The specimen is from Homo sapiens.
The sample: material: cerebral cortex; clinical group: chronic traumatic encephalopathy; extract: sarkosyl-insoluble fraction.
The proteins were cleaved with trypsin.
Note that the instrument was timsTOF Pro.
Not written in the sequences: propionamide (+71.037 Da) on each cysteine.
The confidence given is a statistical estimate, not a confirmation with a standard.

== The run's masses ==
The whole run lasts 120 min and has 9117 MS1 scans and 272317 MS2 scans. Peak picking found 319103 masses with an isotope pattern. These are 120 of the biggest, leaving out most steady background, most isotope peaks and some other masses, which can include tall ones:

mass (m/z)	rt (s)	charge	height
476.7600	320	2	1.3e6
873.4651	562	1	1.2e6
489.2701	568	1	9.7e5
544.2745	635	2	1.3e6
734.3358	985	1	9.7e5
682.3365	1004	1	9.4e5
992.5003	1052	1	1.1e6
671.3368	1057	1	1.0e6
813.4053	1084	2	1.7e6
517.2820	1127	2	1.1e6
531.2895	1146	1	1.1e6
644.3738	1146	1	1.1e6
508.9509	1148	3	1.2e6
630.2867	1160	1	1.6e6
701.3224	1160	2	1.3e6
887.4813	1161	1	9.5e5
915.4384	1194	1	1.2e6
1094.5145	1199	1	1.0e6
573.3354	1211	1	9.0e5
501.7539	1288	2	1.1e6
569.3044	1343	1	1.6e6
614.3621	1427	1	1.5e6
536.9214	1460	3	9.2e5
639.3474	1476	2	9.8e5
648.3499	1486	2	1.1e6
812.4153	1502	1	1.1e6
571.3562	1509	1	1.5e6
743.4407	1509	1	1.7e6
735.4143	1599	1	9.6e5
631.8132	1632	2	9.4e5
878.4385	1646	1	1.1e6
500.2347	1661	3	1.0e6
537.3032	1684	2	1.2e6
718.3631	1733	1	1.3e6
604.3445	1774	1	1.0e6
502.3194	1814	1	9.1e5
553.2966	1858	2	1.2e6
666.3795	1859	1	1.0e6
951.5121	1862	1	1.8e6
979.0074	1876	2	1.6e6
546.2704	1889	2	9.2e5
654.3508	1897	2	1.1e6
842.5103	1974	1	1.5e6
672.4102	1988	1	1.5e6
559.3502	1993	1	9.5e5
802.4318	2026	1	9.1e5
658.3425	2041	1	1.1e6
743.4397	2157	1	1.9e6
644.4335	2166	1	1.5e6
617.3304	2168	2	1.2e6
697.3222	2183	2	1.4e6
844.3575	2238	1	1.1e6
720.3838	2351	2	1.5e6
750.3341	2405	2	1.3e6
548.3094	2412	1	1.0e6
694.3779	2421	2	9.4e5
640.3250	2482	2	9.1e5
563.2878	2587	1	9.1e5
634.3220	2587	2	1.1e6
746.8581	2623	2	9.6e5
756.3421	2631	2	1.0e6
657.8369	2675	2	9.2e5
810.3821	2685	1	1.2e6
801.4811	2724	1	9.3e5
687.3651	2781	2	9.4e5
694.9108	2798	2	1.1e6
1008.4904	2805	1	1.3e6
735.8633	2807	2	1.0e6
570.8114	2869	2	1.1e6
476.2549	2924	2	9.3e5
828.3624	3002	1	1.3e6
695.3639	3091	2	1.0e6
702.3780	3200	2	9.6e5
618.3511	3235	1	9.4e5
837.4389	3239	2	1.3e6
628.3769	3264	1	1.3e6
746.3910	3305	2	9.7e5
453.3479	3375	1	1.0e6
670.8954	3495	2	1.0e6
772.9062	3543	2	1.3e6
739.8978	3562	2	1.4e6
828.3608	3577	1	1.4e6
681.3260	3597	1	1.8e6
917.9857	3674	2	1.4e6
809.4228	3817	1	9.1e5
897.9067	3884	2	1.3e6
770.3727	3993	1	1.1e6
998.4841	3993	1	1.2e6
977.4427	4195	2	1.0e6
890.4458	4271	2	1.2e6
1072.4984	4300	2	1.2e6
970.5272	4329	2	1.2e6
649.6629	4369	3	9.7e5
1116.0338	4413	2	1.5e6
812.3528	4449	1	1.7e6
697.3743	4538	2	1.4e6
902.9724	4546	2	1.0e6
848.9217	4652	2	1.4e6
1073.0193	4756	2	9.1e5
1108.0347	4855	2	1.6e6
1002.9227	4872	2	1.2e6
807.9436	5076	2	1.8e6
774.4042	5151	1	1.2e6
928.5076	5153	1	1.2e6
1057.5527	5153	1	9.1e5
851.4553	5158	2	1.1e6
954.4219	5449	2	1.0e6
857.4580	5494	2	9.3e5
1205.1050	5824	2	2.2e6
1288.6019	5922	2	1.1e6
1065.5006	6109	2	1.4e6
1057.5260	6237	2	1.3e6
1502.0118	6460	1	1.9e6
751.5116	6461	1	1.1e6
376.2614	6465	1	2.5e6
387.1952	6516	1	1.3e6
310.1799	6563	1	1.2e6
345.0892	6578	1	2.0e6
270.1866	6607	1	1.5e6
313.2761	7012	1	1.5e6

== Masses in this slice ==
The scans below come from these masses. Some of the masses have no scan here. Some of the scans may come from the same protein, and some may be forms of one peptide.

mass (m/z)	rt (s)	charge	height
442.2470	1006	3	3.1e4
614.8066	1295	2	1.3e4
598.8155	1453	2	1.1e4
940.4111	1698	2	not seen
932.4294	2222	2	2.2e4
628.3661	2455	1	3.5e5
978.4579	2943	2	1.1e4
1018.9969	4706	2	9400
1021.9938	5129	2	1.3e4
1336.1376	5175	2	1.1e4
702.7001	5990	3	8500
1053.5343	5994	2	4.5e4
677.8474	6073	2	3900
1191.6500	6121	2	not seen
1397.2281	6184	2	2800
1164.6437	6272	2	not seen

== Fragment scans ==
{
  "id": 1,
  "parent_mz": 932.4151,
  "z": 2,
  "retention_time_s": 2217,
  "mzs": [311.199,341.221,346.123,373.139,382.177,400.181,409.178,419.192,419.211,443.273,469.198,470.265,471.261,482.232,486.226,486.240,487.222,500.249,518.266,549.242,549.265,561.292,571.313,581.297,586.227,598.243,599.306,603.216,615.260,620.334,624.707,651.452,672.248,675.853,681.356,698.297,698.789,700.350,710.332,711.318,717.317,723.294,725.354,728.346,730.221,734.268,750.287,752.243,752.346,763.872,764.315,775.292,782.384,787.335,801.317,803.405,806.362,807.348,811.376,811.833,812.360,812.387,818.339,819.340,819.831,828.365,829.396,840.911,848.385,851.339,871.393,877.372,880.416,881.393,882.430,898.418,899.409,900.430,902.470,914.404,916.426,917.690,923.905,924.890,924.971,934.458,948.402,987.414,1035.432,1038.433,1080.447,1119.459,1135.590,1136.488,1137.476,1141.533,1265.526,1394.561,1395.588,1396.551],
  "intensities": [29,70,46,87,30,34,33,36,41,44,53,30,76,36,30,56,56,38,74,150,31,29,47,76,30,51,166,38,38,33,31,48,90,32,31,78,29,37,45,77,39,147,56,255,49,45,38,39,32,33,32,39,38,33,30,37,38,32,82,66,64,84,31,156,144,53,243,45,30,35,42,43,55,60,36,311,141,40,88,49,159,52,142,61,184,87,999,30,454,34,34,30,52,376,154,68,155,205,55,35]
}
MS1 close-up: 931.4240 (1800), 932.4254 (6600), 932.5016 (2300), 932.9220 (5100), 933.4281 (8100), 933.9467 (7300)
Interpreted peaks:
mz,ion
341.221,b3
470.265,b4
549.242,y4
571.313,a5
581.297,b5-H2O
599.306,b5
700.350,a6
710.332,b6-H2O
711.318,b6-NH3
723.294,y5
728.346,b6
811.376,b7-H2O
812.360,b7-NH3
819.340,y13 2+
829.396,b7
851.339,y6
898.418,b8-H2O
899.409,b8-NH3
916.426,b8
923.905,precursor-NH3 2+
948.402,y7
1035.432,y8
1119.459,y9-NH3
1136.488,y9
1141.533,b10
1265.526,y10
1394.561,y11
Best match: ILNEEETSPQCQMDR 0.99
Protein: NCK-interacting protein with SH3 domain (NCKIPSD, Q9NZQ3)

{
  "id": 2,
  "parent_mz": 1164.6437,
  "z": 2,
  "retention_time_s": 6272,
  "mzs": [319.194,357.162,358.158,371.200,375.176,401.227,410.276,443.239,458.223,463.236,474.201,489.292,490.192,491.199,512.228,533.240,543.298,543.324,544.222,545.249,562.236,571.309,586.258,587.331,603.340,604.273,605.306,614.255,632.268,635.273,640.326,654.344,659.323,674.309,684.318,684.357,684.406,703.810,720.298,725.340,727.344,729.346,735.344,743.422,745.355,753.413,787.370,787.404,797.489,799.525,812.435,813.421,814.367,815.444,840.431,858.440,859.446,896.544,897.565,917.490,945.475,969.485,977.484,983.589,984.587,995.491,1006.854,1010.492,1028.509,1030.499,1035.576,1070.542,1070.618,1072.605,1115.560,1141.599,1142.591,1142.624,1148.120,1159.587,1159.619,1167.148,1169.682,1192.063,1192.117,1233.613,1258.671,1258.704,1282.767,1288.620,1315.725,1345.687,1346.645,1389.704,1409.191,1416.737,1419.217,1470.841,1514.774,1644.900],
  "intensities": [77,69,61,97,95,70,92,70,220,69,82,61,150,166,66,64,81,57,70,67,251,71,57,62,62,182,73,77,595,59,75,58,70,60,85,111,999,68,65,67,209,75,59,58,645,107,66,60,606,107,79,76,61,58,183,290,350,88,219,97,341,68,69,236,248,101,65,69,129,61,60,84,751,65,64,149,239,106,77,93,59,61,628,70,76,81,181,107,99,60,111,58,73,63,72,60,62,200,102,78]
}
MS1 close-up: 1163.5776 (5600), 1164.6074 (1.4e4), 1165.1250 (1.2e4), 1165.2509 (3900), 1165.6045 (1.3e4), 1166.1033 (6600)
Interpreted peaks:
mz,ion
357.162,b3-H2O
375.176,b3
490.192,b4
604.273,a6
614.255,b6-H2O
632.268,b6
684.406,y6
727.344,b7-H2O
745.355,b7
797.489,y7
840.431,b8-H2O
858.440,b8
896.544,y8
945.475,b9
983.589,y9
984.587,y9 isotope
1028.509,b10-H2O
1070.618,y10
1141.599,b11-H2O
1159.587,b11
1169.682,y11
1258.671,b12
1282.767,y12
1345.687,b13
1470.841,y14
1644.900,b16
Best match: CSLDAAIISTLVSSVLPVELAR 0.99
Protein: NCK-interacting protein with SH3 domain (NCKIPSD, Q9NZQ3)

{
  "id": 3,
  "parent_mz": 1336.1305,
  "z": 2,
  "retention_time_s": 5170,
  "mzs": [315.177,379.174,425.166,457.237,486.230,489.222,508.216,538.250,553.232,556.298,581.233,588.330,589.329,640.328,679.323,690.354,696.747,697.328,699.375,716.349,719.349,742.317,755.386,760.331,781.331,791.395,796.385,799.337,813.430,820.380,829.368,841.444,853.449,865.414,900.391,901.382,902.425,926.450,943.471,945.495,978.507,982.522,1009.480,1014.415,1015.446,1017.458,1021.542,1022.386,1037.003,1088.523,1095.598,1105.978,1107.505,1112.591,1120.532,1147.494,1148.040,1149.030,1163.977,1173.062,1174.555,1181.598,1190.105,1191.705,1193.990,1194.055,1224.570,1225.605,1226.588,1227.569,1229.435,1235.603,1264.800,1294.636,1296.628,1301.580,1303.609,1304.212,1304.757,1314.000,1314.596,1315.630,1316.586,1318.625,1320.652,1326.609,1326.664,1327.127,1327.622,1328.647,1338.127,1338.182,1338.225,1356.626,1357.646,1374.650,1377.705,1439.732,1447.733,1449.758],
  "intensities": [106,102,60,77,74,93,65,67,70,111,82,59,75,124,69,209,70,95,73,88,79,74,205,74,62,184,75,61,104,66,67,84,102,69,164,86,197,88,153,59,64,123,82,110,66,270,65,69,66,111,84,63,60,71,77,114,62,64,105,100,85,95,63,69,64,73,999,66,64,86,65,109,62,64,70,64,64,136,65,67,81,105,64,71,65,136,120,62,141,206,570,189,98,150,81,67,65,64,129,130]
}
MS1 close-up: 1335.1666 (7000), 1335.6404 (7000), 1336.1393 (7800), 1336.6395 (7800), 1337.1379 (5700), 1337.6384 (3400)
Interpreted peaks:
mz,ion
315.177,y3-CH4SO
379.174,y3
457.237,internal-INTQ
508.216,y4
640.328,b6-H2O
781.331,y6-H2O
799.337,y6
900.391,y7
926.450,b9-NH3
943.471,b9
1014.415,y8
1088.523,b10-H2O
1224.570,y10
1327.127,precursor-H2O 2+
1327.622,precursor-NH3 2+
1447.733,b13
Best match: TIIDNTDLGYEVLPINTQYEGM[Oxidation]R 0.90
Protein: Mitochondrial outer membrane protein SLC25A46 (SLC25A46, Q96AG3)

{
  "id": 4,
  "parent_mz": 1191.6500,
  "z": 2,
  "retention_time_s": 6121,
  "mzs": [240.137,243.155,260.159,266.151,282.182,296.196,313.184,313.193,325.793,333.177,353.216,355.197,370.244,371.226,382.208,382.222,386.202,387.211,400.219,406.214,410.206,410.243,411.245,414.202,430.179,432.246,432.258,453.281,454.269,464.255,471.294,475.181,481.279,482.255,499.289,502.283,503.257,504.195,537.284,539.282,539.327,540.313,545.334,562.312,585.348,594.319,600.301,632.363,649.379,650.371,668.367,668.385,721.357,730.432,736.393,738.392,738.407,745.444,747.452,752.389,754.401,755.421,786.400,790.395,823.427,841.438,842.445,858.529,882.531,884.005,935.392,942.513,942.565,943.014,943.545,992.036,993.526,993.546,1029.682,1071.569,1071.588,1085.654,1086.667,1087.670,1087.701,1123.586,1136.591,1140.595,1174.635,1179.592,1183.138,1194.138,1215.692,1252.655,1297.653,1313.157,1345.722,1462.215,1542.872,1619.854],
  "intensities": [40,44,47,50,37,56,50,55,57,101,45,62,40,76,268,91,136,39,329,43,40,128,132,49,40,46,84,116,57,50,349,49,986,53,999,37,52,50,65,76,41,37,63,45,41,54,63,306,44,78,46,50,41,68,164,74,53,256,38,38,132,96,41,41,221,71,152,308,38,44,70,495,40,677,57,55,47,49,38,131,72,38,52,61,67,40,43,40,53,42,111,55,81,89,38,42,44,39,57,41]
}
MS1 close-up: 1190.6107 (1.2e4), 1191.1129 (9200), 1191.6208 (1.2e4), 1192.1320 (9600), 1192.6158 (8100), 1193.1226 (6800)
Interpreted peaks:
mz,ion
313.184,b3
333.177,y3
355.197,internal-ASVP
382.208,b4-H2O
386.202,internal-QASV
400.219,b4
432.246,y4
471.294,a5
481.279,b5-H2O
482.255,b5-NH3
499.289,b5
539.282,internal-PASSPV
545.334,y5
632.363,y6
649.379,b7-H2O
736.393,b8-H2O
745.444,y7
754.401,b8
823.427,b9-H2O
841.438,b9
858.529,y8
942.513,y18 2+
943.014,y18 2+ isotope
992.036,y19 2+
1085.654,y10
1183.138,precursor-NH3 2+
1297.653,b13
1345.722,y12
1619.854,b16-H2O
Best match: IQASVPASSPVMEQVLLSLVEGK 0.99
Protein: NCK-interacting protein with SH3 domain (NCKIPSD, Q9NZQ3)

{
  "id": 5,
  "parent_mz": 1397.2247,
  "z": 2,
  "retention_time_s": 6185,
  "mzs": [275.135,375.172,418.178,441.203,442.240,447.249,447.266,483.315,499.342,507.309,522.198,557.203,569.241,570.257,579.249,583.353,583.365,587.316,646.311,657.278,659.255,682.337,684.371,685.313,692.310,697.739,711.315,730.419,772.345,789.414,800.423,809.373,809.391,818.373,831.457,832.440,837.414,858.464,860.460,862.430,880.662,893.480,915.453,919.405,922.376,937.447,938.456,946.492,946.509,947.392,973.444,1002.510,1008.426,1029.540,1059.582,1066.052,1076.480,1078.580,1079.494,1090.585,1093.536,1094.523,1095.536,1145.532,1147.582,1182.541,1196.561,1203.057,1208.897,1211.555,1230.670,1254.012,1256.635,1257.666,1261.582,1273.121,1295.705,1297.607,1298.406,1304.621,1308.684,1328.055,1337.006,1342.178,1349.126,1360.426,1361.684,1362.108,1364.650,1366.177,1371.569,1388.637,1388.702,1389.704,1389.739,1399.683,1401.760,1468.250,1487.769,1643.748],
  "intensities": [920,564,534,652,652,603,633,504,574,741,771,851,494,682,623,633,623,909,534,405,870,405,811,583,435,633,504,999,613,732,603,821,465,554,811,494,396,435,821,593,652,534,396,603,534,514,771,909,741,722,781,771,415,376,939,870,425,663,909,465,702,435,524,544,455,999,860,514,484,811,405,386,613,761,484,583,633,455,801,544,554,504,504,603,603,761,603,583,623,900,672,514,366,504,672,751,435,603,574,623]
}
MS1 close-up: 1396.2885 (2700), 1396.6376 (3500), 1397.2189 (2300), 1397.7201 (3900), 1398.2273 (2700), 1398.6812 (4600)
Interpreted peaks:
mz,ion
583.353,y5
692.310,b7-H2O
730.419,y6
809.391,b8
937.447,b9
946.492,y8
1029.540,b11-CH4SO
1059.582,y9
1090.585,y21-NH3 2+
1093.536,b11
1257.666,y24-H2O 2+
1388.702,precursor-NH3 2+
Best match: GM[Oxidation]GSTFIVQGVTLGAEGIISEFTPLPR 0.75
Protein: Mitochondrial outer membrane protein SLC25A46 (SLC25A46, Q96AG3), if the peptide is right

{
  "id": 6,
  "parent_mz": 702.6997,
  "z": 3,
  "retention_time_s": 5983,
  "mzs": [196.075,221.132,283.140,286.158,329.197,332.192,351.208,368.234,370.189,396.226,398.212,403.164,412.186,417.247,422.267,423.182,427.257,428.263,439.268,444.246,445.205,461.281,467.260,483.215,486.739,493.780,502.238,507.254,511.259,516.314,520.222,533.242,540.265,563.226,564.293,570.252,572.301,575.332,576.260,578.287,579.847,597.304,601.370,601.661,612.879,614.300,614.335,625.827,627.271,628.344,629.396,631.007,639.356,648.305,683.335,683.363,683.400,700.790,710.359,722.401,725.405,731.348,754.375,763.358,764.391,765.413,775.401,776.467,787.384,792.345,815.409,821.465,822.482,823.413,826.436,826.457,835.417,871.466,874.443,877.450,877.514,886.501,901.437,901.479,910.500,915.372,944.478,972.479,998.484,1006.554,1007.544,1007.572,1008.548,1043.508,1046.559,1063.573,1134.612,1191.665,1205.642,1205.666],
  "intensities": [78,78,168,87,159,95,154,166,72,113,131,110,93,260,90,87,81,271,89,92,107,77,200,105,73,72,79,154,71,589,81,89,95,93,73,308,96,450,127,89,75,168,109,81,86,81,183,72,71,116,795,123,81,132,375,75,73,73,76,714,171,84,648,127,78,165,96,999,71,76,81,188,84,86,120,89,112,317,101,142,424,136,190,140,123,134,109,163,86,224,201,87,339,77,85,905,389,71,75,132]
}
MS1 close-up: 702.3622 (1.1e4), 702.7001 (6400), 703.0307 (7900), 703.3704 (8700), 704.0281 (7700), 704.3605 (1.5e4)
Interpreted peaks:
mz,ion
283.140,internal-PNA
396.226,internal-PNAL
417.247,y3
467.260,internal-PNALA
516.314,y4
570.252,b6
629.396,y5
683.335,b7
754.375,b8
776.467,y6
877.514,y7
901.437,b9
901.479,y17-NH3 2+
944.478,a10
972.479,b10
1006.554,y8
1043.508,b11
1046.559,y9-NH3
1063.573,y9
1134.612,y10
1205.642,y11
Best match: SAEPNALAFAAGETFLVLER 0.99
Protein: NCK-interacting protein with SH3 domain (NCKIPSD, Q9NZQ3)

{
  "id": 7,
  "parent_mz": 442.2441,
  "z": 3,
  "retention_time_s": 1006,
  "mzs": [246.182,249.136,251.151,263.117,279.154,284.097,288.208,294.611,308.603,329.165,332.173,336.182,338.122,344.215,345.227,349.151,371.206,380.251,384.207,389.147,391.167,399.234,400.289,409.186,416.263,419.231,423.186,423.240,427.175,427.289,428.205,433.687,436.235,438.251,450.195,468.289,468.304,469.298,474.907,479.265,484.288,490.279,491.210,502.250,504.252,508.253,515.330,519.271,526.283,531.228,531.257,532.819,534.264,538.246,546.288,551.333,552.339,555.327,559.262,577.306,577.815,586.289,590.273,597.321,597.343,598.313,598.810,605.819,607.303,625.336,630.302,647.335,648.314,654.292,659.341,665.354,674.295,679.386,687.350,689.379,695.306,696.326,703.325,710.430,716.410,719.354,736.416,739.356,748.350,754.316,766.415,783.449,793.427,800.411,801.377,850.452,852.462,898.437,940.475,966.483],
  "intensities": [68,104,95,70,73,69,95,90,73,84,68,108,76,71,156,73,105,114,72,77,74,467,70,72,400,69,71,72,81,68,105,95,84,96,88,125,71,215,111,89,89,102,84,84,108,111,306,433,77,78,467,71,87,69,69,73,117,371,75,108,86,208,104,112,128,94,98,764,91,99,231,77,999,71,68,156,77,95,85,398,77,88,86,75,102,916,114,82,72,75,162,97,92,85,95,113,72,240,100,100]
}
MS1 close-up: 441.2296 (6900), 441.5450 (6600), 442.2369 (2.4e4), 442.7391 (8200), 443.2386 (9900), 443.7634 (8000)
Interpreted peaks:
mz,ion
249.136,b2-NH3
288.208,y2
399.234,y3-NH3
416.263,y3
436.235,precursor-H2O 3+
490.279,b4-H2O
515.330,y4
519.271,b8 2+
598.810,y9 2+
689.379,y5
800.411,y6-NH3
Best match: KHLEQCVQLR 0.98
Protein: Triple functional domain protein (TRIO, O75962)

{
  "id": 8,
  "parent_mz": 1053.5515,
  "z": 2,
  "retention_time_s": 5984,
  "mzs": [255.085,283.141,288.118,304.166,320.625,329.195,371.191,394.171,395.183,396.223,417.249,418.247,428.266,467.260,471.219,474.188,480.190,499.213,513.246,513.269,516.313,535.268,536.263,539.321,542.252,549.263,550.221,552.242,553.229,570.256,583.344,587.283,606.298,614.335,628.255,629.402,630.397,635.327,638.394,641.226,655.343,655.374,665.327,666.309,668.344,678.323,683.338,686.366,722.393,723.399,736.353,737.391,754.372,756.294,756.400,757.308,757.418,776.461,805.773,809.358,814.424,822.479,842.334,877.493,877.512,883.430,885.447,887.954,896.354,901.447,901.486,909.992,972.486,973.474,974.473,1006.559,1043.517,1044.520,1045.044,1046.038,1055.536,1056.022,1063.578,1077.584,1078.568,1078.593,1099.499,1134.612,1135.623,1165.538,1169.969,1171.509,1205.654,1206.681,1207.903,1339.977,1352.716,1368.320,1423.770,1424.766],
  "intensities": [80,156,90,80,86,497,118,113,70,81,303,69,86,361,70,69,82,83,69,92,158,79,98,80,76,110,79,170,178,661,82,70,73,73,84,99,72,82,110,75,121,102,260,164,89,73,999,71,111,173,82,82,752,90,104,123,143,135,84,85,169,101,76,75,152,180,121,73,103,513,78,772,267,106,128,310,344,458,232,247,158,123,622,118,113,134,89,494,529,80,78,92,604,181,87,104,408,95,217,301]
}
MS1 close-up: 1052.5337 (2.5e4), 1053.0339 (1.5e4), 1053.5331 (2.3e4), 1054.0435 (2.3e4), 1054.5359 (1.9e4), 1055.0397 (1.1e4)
Same neutral mass as scan 6, in a different charge state and at about the same time. Recurring here: that scan's y4, y5, y6, y7, y8, y9, y10 and y11.
Interpreted peaks:
mz,ion
283.141,internal-PNA
288.118,b3
304.166,y2
396.223,internal-PNAL
417.249,y3
467.260,internal-PNALA
471.219,a5
499.213,b5
516.313,y4
552.242,b6-H2O
553.229,b6-NH3
570.256,b6
629.402,y5
655.343,a7
665.327,b7-H2O
666.309,b7-NH3
668.344,y12-NH3 2+
683.338,b7
736.353,b8-H2O
754.372,b8
776.461,y6
877.512,y7
883.430,b9-H2O
901.447,b9
901.486,y17-NH3 2+
909.992,y17 2+
972.486,b10
1006.559,y8
1043.517,b11
1045.044,precursor-NH3 2+
1063.578,y9
1134.612,y10
1135.623,y10 isotope
1205.654,y11
1352.716,y12
1423.770,y13
1424.766,y13 isotope
Best match: SAEPNALAFAAGETFLVLER 0.99
Protein: NCK-interacting protein with SH3 domain (NCKIPSD, Q9NZQ3)

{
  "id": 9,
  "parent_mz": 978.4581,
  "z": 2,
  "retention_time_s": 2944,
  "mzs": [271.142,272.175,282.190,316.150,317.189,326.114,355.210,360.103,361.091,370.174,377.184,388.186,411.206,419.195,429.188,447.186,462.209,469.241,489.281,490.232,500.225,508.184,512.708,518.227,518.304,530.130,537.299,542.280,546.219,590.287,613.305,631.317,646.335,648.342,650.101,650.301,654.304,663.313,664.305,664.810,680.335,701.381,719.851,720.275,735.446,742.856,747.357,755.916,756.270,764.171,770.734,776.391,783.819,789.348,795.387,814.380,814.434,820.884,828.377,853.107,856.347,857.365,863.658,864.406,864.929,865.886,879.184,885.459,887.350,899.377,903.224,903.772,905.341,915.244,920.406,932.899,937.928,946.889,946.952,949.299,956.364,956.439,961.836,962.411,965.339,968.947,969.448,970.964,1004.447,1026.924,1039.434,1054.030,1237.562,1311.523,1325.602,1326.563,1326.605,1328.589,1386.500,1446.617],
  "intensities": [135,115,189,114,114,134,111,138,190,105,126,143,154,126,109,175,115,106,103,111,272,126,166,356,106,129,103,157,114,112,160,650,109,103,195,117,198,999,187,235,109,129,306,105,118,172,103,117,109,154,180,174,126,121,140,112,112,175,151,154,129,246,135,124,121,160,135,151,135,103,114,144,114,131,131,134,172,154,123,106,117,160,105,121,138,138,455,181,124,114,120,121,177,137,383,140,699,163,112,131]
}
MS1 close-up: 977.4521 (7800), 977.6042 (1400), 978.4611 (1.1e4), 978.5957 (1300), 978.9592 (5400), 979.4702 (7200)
Interpreted peaks:
mz,ion
316.150,b3
370.174,internal-PSGQ
419.195,a4
429.188,b4-H2O
447.186,b4
469.241,internal-PSGQV
490.232,a5
500.225,b5-H2O
518.227,b5
613.305,b6-H2O
631.317,b6
654.304,y11-H2O 2+
663.313,y11 2+
719.851,y12 2+
820.884,y14 2+
857.365,y6
864.406,y15 2+
956.439,y7
969.448,precursor-H2O 2+
1325.602,y11
Best match: DLSMALPSGQVCHDQQR 0.90
Protein: NCK-interacting protein with SH3 domain (NCKIPSD, Q9NZQ3)

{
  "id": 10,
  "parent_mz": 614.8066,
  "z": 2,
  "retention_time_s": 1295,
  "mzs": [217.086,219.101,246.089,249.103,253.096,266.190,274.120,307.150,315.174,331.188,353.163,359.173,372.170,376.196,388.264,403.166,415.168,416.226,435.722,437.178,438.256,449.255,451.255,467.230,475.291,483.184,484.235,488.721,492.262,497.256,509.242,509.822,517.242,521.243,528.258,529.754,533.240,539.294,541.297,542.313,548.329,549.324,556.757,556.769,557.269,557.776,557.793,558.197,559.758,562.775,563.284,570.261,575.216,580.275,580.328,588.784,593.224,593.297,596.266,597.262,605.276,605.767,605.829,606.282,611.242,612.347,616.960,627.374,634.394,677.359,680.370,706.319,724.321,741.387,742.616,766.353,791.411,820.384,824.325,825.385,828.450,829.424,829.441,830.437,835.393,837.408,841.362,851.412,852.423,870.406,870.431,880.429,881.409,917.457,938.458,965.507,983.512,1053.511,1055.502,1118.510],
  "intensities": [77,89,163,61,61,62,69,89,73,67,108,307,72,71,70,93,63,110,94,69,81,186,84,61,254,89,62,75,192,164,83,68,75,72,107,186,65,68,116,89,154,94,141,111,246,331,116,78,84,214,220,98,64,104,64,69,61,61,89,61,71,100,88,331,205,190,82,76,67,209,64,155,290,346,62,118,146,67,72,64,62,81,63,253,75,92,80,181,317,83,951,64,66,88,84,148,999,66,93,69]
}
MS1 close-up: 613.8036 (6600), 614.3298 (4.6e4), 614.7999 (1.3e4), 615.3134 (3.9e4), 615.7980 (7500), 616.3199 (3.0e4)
Interpreted peaks:
mz,ion
246.089,b2
359.173,b3
435.722,y7 2+
475.291,y4
483.184,internal-EEHS
492.262,y8 2+
533.240,b9-NH3 2+
557.776,y9 2+
606.282,precursor-NH3 2+
612.347,y5
741.387,y6
824.325,b7-NH3
841.362,b7
852.423,y7-H2O
870.431,y7
965.507,y8-H2O
983.512,y8
Best match: NMIEEHSQLK 0.99
Protein: Triple functional domain protein (TRIO, O75962)

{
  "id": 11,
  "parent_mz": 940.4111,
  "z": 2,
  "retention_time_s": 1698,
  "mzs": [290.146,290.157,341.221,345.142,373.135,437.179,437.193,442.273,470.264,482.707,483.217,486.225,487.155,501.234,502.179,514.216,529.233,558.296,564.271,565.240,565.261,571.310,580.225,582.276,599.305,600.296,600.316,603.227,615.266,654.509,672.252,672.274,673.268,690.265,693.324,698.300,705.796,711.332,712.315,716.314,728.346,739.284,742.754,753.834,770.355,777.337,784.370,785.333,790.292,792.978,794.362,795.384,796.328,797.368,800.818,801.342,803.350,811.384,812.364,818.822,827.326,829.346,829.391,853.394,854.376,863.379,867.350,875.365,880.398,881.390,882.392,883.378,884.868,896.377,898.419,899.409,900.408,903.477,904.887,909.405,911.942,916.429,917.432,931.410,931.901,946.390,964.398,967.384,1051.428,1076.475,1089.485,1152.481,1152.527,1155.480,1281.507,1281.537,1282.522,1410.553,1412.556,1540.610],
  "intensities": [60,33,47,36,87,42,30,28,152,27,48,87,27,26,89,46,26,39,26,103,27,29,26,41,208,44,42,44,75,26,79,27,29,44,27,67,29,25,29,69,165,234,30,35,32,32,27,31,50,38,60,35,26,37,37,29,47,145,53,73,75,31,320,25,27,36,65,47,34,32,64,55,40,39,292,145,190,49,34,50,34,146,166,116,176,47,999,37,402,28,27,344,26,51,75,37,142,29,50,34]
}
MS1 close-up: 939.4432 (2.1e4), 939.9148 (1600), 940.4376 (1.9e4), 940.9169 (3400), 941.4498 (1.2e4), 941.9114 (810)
Compared with scan 1, the neutral mass is about 15.99 Da heavier. Shared peaks include scan 1's b3, b4, b5, b6, b7 and b8. Moved by the same mass: that scan's y4 to 565.240, y5 to 739.284, y6 to 867.350, y7 to 964.398, y8 to 1051.428.
Interpreted peaks:
mz,ion
290.146,y2
341.221,b3
373.135,internal-NEE
437.179,y3
470.264,b4
482.707,y7 2+
502.179,internal-NEEE
565.240,y4
571.310,a5
582.276,b5-NH3
599.305,b5
705.796,y11 2+
711.332,b6-NH3
728.346,b6
739.284,y5
803.350,y6-CH4SO
811.384,b7-H2O
812.364,b7-NH3
818.822,y13-NH3 2+
827.326,y13 2+
829.391,b7
867.350,y6
875.365,y14-NH3 2+
898.419,b8-H2O
899.409,b8-NH3
916.429,b8
917.432,b8 isotope
931.410,precursor-H2O 2+
931.901,precursor-NH3 2+
946.390,y7-H2O
964.398,y7
1051.428,y8
1152.481,y9
1281.507,y10
1410.553,y11
Best match: ILNEEETSPQCQM[Oxidation]DR 0.99
Protein: NCK-interacting protein with SH3 domain (NCKIPSD, Q9NZQ3)

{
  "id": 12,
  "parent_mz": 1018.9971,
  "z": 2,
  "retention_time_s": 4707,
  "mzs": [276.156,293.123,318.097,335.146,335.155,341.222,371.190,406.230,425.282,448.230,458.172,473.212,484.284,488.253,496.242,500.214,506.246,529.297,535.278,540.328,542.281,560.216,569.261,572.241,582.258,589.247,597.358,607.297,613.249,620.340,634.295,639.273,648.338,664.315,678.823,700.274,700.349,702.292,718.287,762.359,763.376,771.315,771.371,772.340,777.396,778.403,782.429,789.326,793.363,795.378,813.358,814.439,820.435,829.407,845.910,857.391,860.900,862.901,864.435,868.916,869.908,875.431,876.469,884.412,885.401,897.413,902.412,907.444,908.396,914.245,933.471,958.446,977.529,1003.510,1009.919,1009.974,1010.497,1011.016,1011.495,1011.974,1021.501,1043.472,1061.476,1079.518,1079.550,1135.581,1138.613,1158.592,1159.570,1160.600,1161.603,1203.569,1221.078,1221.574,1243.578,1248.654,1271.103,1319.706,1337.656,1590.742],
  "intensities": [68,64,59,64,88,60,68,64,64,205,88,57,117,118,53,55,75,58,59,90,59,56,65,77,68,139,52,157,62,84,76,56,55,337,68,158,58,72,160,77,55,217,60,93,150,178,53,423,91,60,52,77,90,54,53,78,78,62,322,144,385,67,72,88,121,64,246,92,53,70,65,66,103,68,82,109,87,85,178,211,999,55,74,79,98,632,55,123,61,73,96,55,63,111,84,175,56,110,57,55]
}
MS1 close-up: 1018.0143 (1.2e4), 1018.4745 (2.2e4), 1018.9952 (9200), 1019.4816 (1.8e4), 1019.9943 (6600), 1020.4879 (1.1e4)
Interpreted peaks:
mz,ion
276.156,y2
506.246,y4
589.247,b6
607.297,y5
664.315,y6
700.274,b7-H2O
718.287,b7
771.315,b8-H2O
777.396,y7
789.326,b8
864.435,y8
884.412,b9-H2O
902.412,b9
977.529,y9
1010.497,precursor-NH3 2+
1135.581,y11
1248.654,y12
1319.706,y13
Best match: SASDDLEALGTLSLGTTEEK 0.99
Protein: NCK-interacting protein with SH3 domain (NCKIPSD, Q9NZQ3)

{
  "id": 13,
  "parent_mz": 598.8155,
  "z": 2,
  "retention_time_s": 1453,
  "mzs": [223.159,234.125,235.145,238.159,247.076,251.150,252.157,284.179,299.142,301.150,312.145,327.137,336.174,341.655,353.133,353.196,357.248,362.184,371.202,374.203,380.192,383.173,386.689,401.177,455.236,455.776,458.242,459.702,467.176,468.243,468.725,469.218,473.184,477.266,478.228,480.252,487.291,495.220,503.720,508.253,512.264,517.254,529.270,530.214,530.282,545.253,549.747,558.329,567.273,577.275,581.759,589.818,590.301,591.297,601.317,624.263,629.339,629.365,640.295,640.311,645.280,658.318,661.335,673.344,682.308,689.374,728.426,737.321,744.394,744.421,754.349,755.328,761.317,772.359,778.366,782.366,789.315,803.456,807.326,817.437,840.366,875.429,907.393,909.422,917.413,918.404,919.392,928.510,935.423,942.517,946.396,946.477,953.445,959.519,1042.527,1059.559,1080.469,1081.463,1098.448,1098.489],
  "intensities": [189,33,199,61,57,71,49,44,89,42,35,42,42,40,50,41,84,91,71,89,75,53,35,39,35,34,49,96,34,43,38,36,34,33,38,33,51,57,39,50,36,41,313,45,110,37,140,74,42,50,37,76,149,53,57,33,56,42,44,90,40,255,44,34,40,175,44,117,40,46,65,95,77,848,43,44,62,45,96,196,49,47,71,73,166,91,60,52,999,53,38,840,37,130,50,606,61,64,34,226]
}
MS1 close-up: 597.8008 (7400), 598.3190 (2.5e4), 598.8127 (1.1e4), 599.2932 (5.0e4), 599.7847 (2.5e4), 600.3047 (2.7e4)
Interpreted peaks:
mz,ion
223.159,a2
251.150,b2
341.655,b5 2+
362.184,b3-H2O
380.192,b3
508.253,b4
530.282,y8 2+
589.818,precursor-H2O 2+
590.301,precursor-NH3 2+
682.308,b5
689.374,y5
817.437,y6
909.422,b7
946.477,y7
1042.527,y8-NH3
1059.559,y8
Best match: HLEQCVQLR 0.99
Protein: Triple functional domain protein (TRIO, O75962)

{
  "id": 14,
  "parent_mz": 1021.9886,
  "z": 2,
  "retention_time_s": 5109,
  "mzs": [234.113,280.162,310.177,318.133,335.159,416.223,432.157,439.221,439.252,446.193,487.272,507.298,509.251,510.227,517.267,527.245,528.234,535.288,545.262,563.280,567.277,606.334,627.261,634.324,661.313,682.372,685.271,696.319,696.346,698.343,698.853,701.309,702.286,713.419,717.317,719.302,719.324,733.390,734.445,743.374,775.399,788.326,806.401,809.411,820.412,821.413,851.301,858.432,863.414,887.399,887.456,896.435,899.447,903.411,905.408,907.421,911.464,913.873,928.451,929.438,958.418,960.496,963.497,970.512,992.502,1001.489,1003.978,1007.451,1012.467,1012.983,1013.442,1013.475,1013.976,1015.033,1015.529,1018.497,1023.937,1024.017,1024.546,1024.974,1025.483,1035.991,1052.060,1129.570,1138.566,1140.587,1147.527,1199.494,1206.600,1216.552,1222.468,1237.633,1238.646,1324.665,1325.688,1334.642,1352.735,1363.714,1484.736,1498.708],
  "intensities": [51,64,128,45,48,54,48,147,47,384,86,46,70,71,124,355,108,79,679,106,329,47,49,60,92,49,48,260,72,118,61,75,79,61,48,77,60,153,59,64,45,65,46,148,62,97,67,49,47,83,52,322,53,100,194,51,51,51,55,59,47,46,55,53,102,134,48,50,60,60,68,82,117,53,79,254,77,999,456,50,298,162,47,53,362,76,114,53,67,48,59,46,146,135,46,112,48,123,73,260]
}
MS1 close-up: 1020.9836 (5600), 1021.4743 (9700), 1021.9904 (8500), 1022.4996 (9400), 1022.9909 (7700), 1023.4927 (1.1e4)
Interpreted peaks:
mz,ion
310.177,y2
318.133,b3
439.221,y3
446.193,b4
527.245,b5-H2O
528.234,b5-NH3
545.262,b5
567.277,y4
696.319,y5
702.286,b6-NH3
719.302,b6
788.326,b7-H2O
809.411,y6
863.414,y14 2+
887.399,b8-H2O
896.435,y7
905.408,b8
1007.451,y8-H2O
1012.983,precursor-H2O 2+
1013.475,precursor-NH3 2+
1013.976,precursor-NH3 2+ isotope
1018.497,b9
1025.483,y8
1138.566,y9
1147.527,b10
1216.552,b11-H2O
1237.633,y10
1324.665,y11
1498.708,y12
Best match: TSEQVCSVLESLEQEYK 0.99
Protein: Triple functional domain protein (TRIO, O75962)

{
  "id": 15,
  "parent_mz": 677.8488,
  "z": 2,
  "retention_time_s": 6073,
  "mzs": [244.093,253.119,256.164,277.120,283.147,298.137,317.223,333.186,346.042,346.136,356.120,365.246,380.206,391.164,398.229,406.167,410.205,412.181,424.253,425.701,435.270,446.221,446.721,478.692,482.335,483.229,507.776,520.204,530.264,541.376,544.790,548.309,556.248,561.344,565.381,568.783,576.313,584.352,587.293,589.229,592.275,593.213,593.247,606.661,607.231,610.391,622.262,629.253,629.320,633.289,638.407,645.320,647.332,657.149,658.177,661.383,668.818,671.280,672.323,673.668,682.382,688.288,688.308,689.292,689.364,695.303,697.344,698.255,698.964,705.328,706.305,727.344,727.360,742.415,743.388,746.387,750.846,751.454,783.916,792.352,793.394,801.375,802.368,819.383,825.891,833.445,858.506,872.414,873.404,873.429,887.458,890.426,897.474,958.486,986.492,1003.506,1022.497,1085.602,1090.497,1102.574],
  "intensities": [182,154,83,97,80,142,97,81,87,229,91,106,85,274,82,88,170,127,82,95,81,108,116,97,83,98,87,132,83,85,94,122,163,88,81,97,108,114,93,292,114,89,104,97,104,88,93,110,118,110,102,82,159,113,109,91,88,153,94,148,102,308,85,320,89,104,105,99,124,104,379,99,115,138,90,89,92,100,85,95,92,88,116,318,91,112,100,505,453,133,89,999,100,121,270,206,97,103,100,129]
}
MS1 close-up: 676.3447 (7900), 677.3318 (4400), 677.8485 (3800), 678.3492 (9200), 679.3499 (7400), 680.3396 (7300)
Interpreted peaks:
mz,ion
244.093,b2
253.119,y2
391.164,b3
520.204,b4
589.229,b5-H2O
607.231,b5
688.288,b6-H2O
706.305,b6
801.375,b7-H2O
802.368,b7-NH3
819.383,b7
872.414,b8-H2O
873.404,b8-NH3
890.426,b8
986.492,b9-NH3
1003.506,b9
1102.574,b10
Best match: NEFESVLALVAY 0.99
Protein: NCK-interacting protein with SH3 domain (NCKIPSD, Q9NZQ3)

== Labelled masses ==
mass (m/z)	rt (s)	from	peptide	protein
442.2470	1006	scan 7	KHLEQCVQLR	TRIO
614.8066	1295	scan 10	NMIEEHSQLK	TRIO
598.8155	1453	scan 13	HLEQCVQLR	TRIO
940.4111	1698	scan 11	ILNEEETSPQCQM[Oxidation]DR	NCKIPSD
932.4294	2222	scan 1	ILNEEETSPQCQMDR	NCKIPSD
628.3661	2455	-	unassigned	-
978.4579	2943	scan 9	DLSMALPSGQVCHDQQR	NCKIPSD
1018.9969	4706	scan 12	SASDDLEALGTLSLGTTEEK	NCKIPSD
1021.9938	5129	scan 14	TSEQVCSVLESLEQEYK	TRIO
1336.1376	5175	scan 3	TIIDNTDLGYEVLPINTQYEGM[Oxidation]R	SLC25A46
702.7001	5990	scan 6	SAEPNALAFAAGETFLVLER	NCKIPSD
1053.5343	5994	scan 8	SAEPNALAFAAGETFLVLER	NCKIPSD
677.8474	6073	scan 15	NEFESVLALVAY	NCKIPSD
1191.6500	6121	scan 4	IQASVPASSPVMEQVLLSLVEGK	NCKIPSD
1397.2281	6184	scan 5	GM[Oxidation]GSTFIVQGVTLGAEGIISEFTPLPR (uncertain)	SLC25A46, if the peptide is right
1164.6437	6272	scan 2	CSLDAAIISTLVSSVLPVELAR	NCKIPSD

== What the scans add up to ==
- Scans 1, 2, 4, 6, 8, 9, 11, 12 and 15: 7 peptides of NCK-interacting protein with SH3 domain (NCKIPSD, Q9NZQ3). These scans cover residues 10-29, 282-301, 342-381, 436-447, 468-489 and 690-704 of its 722 residues.
- Scans 7, 10, 13 and 14: 4 peptides of Triple functional domain protein (TRIO, O75962). These scans cover residues 255-264, 901-910 and 1019-1035 of its 3097 residues.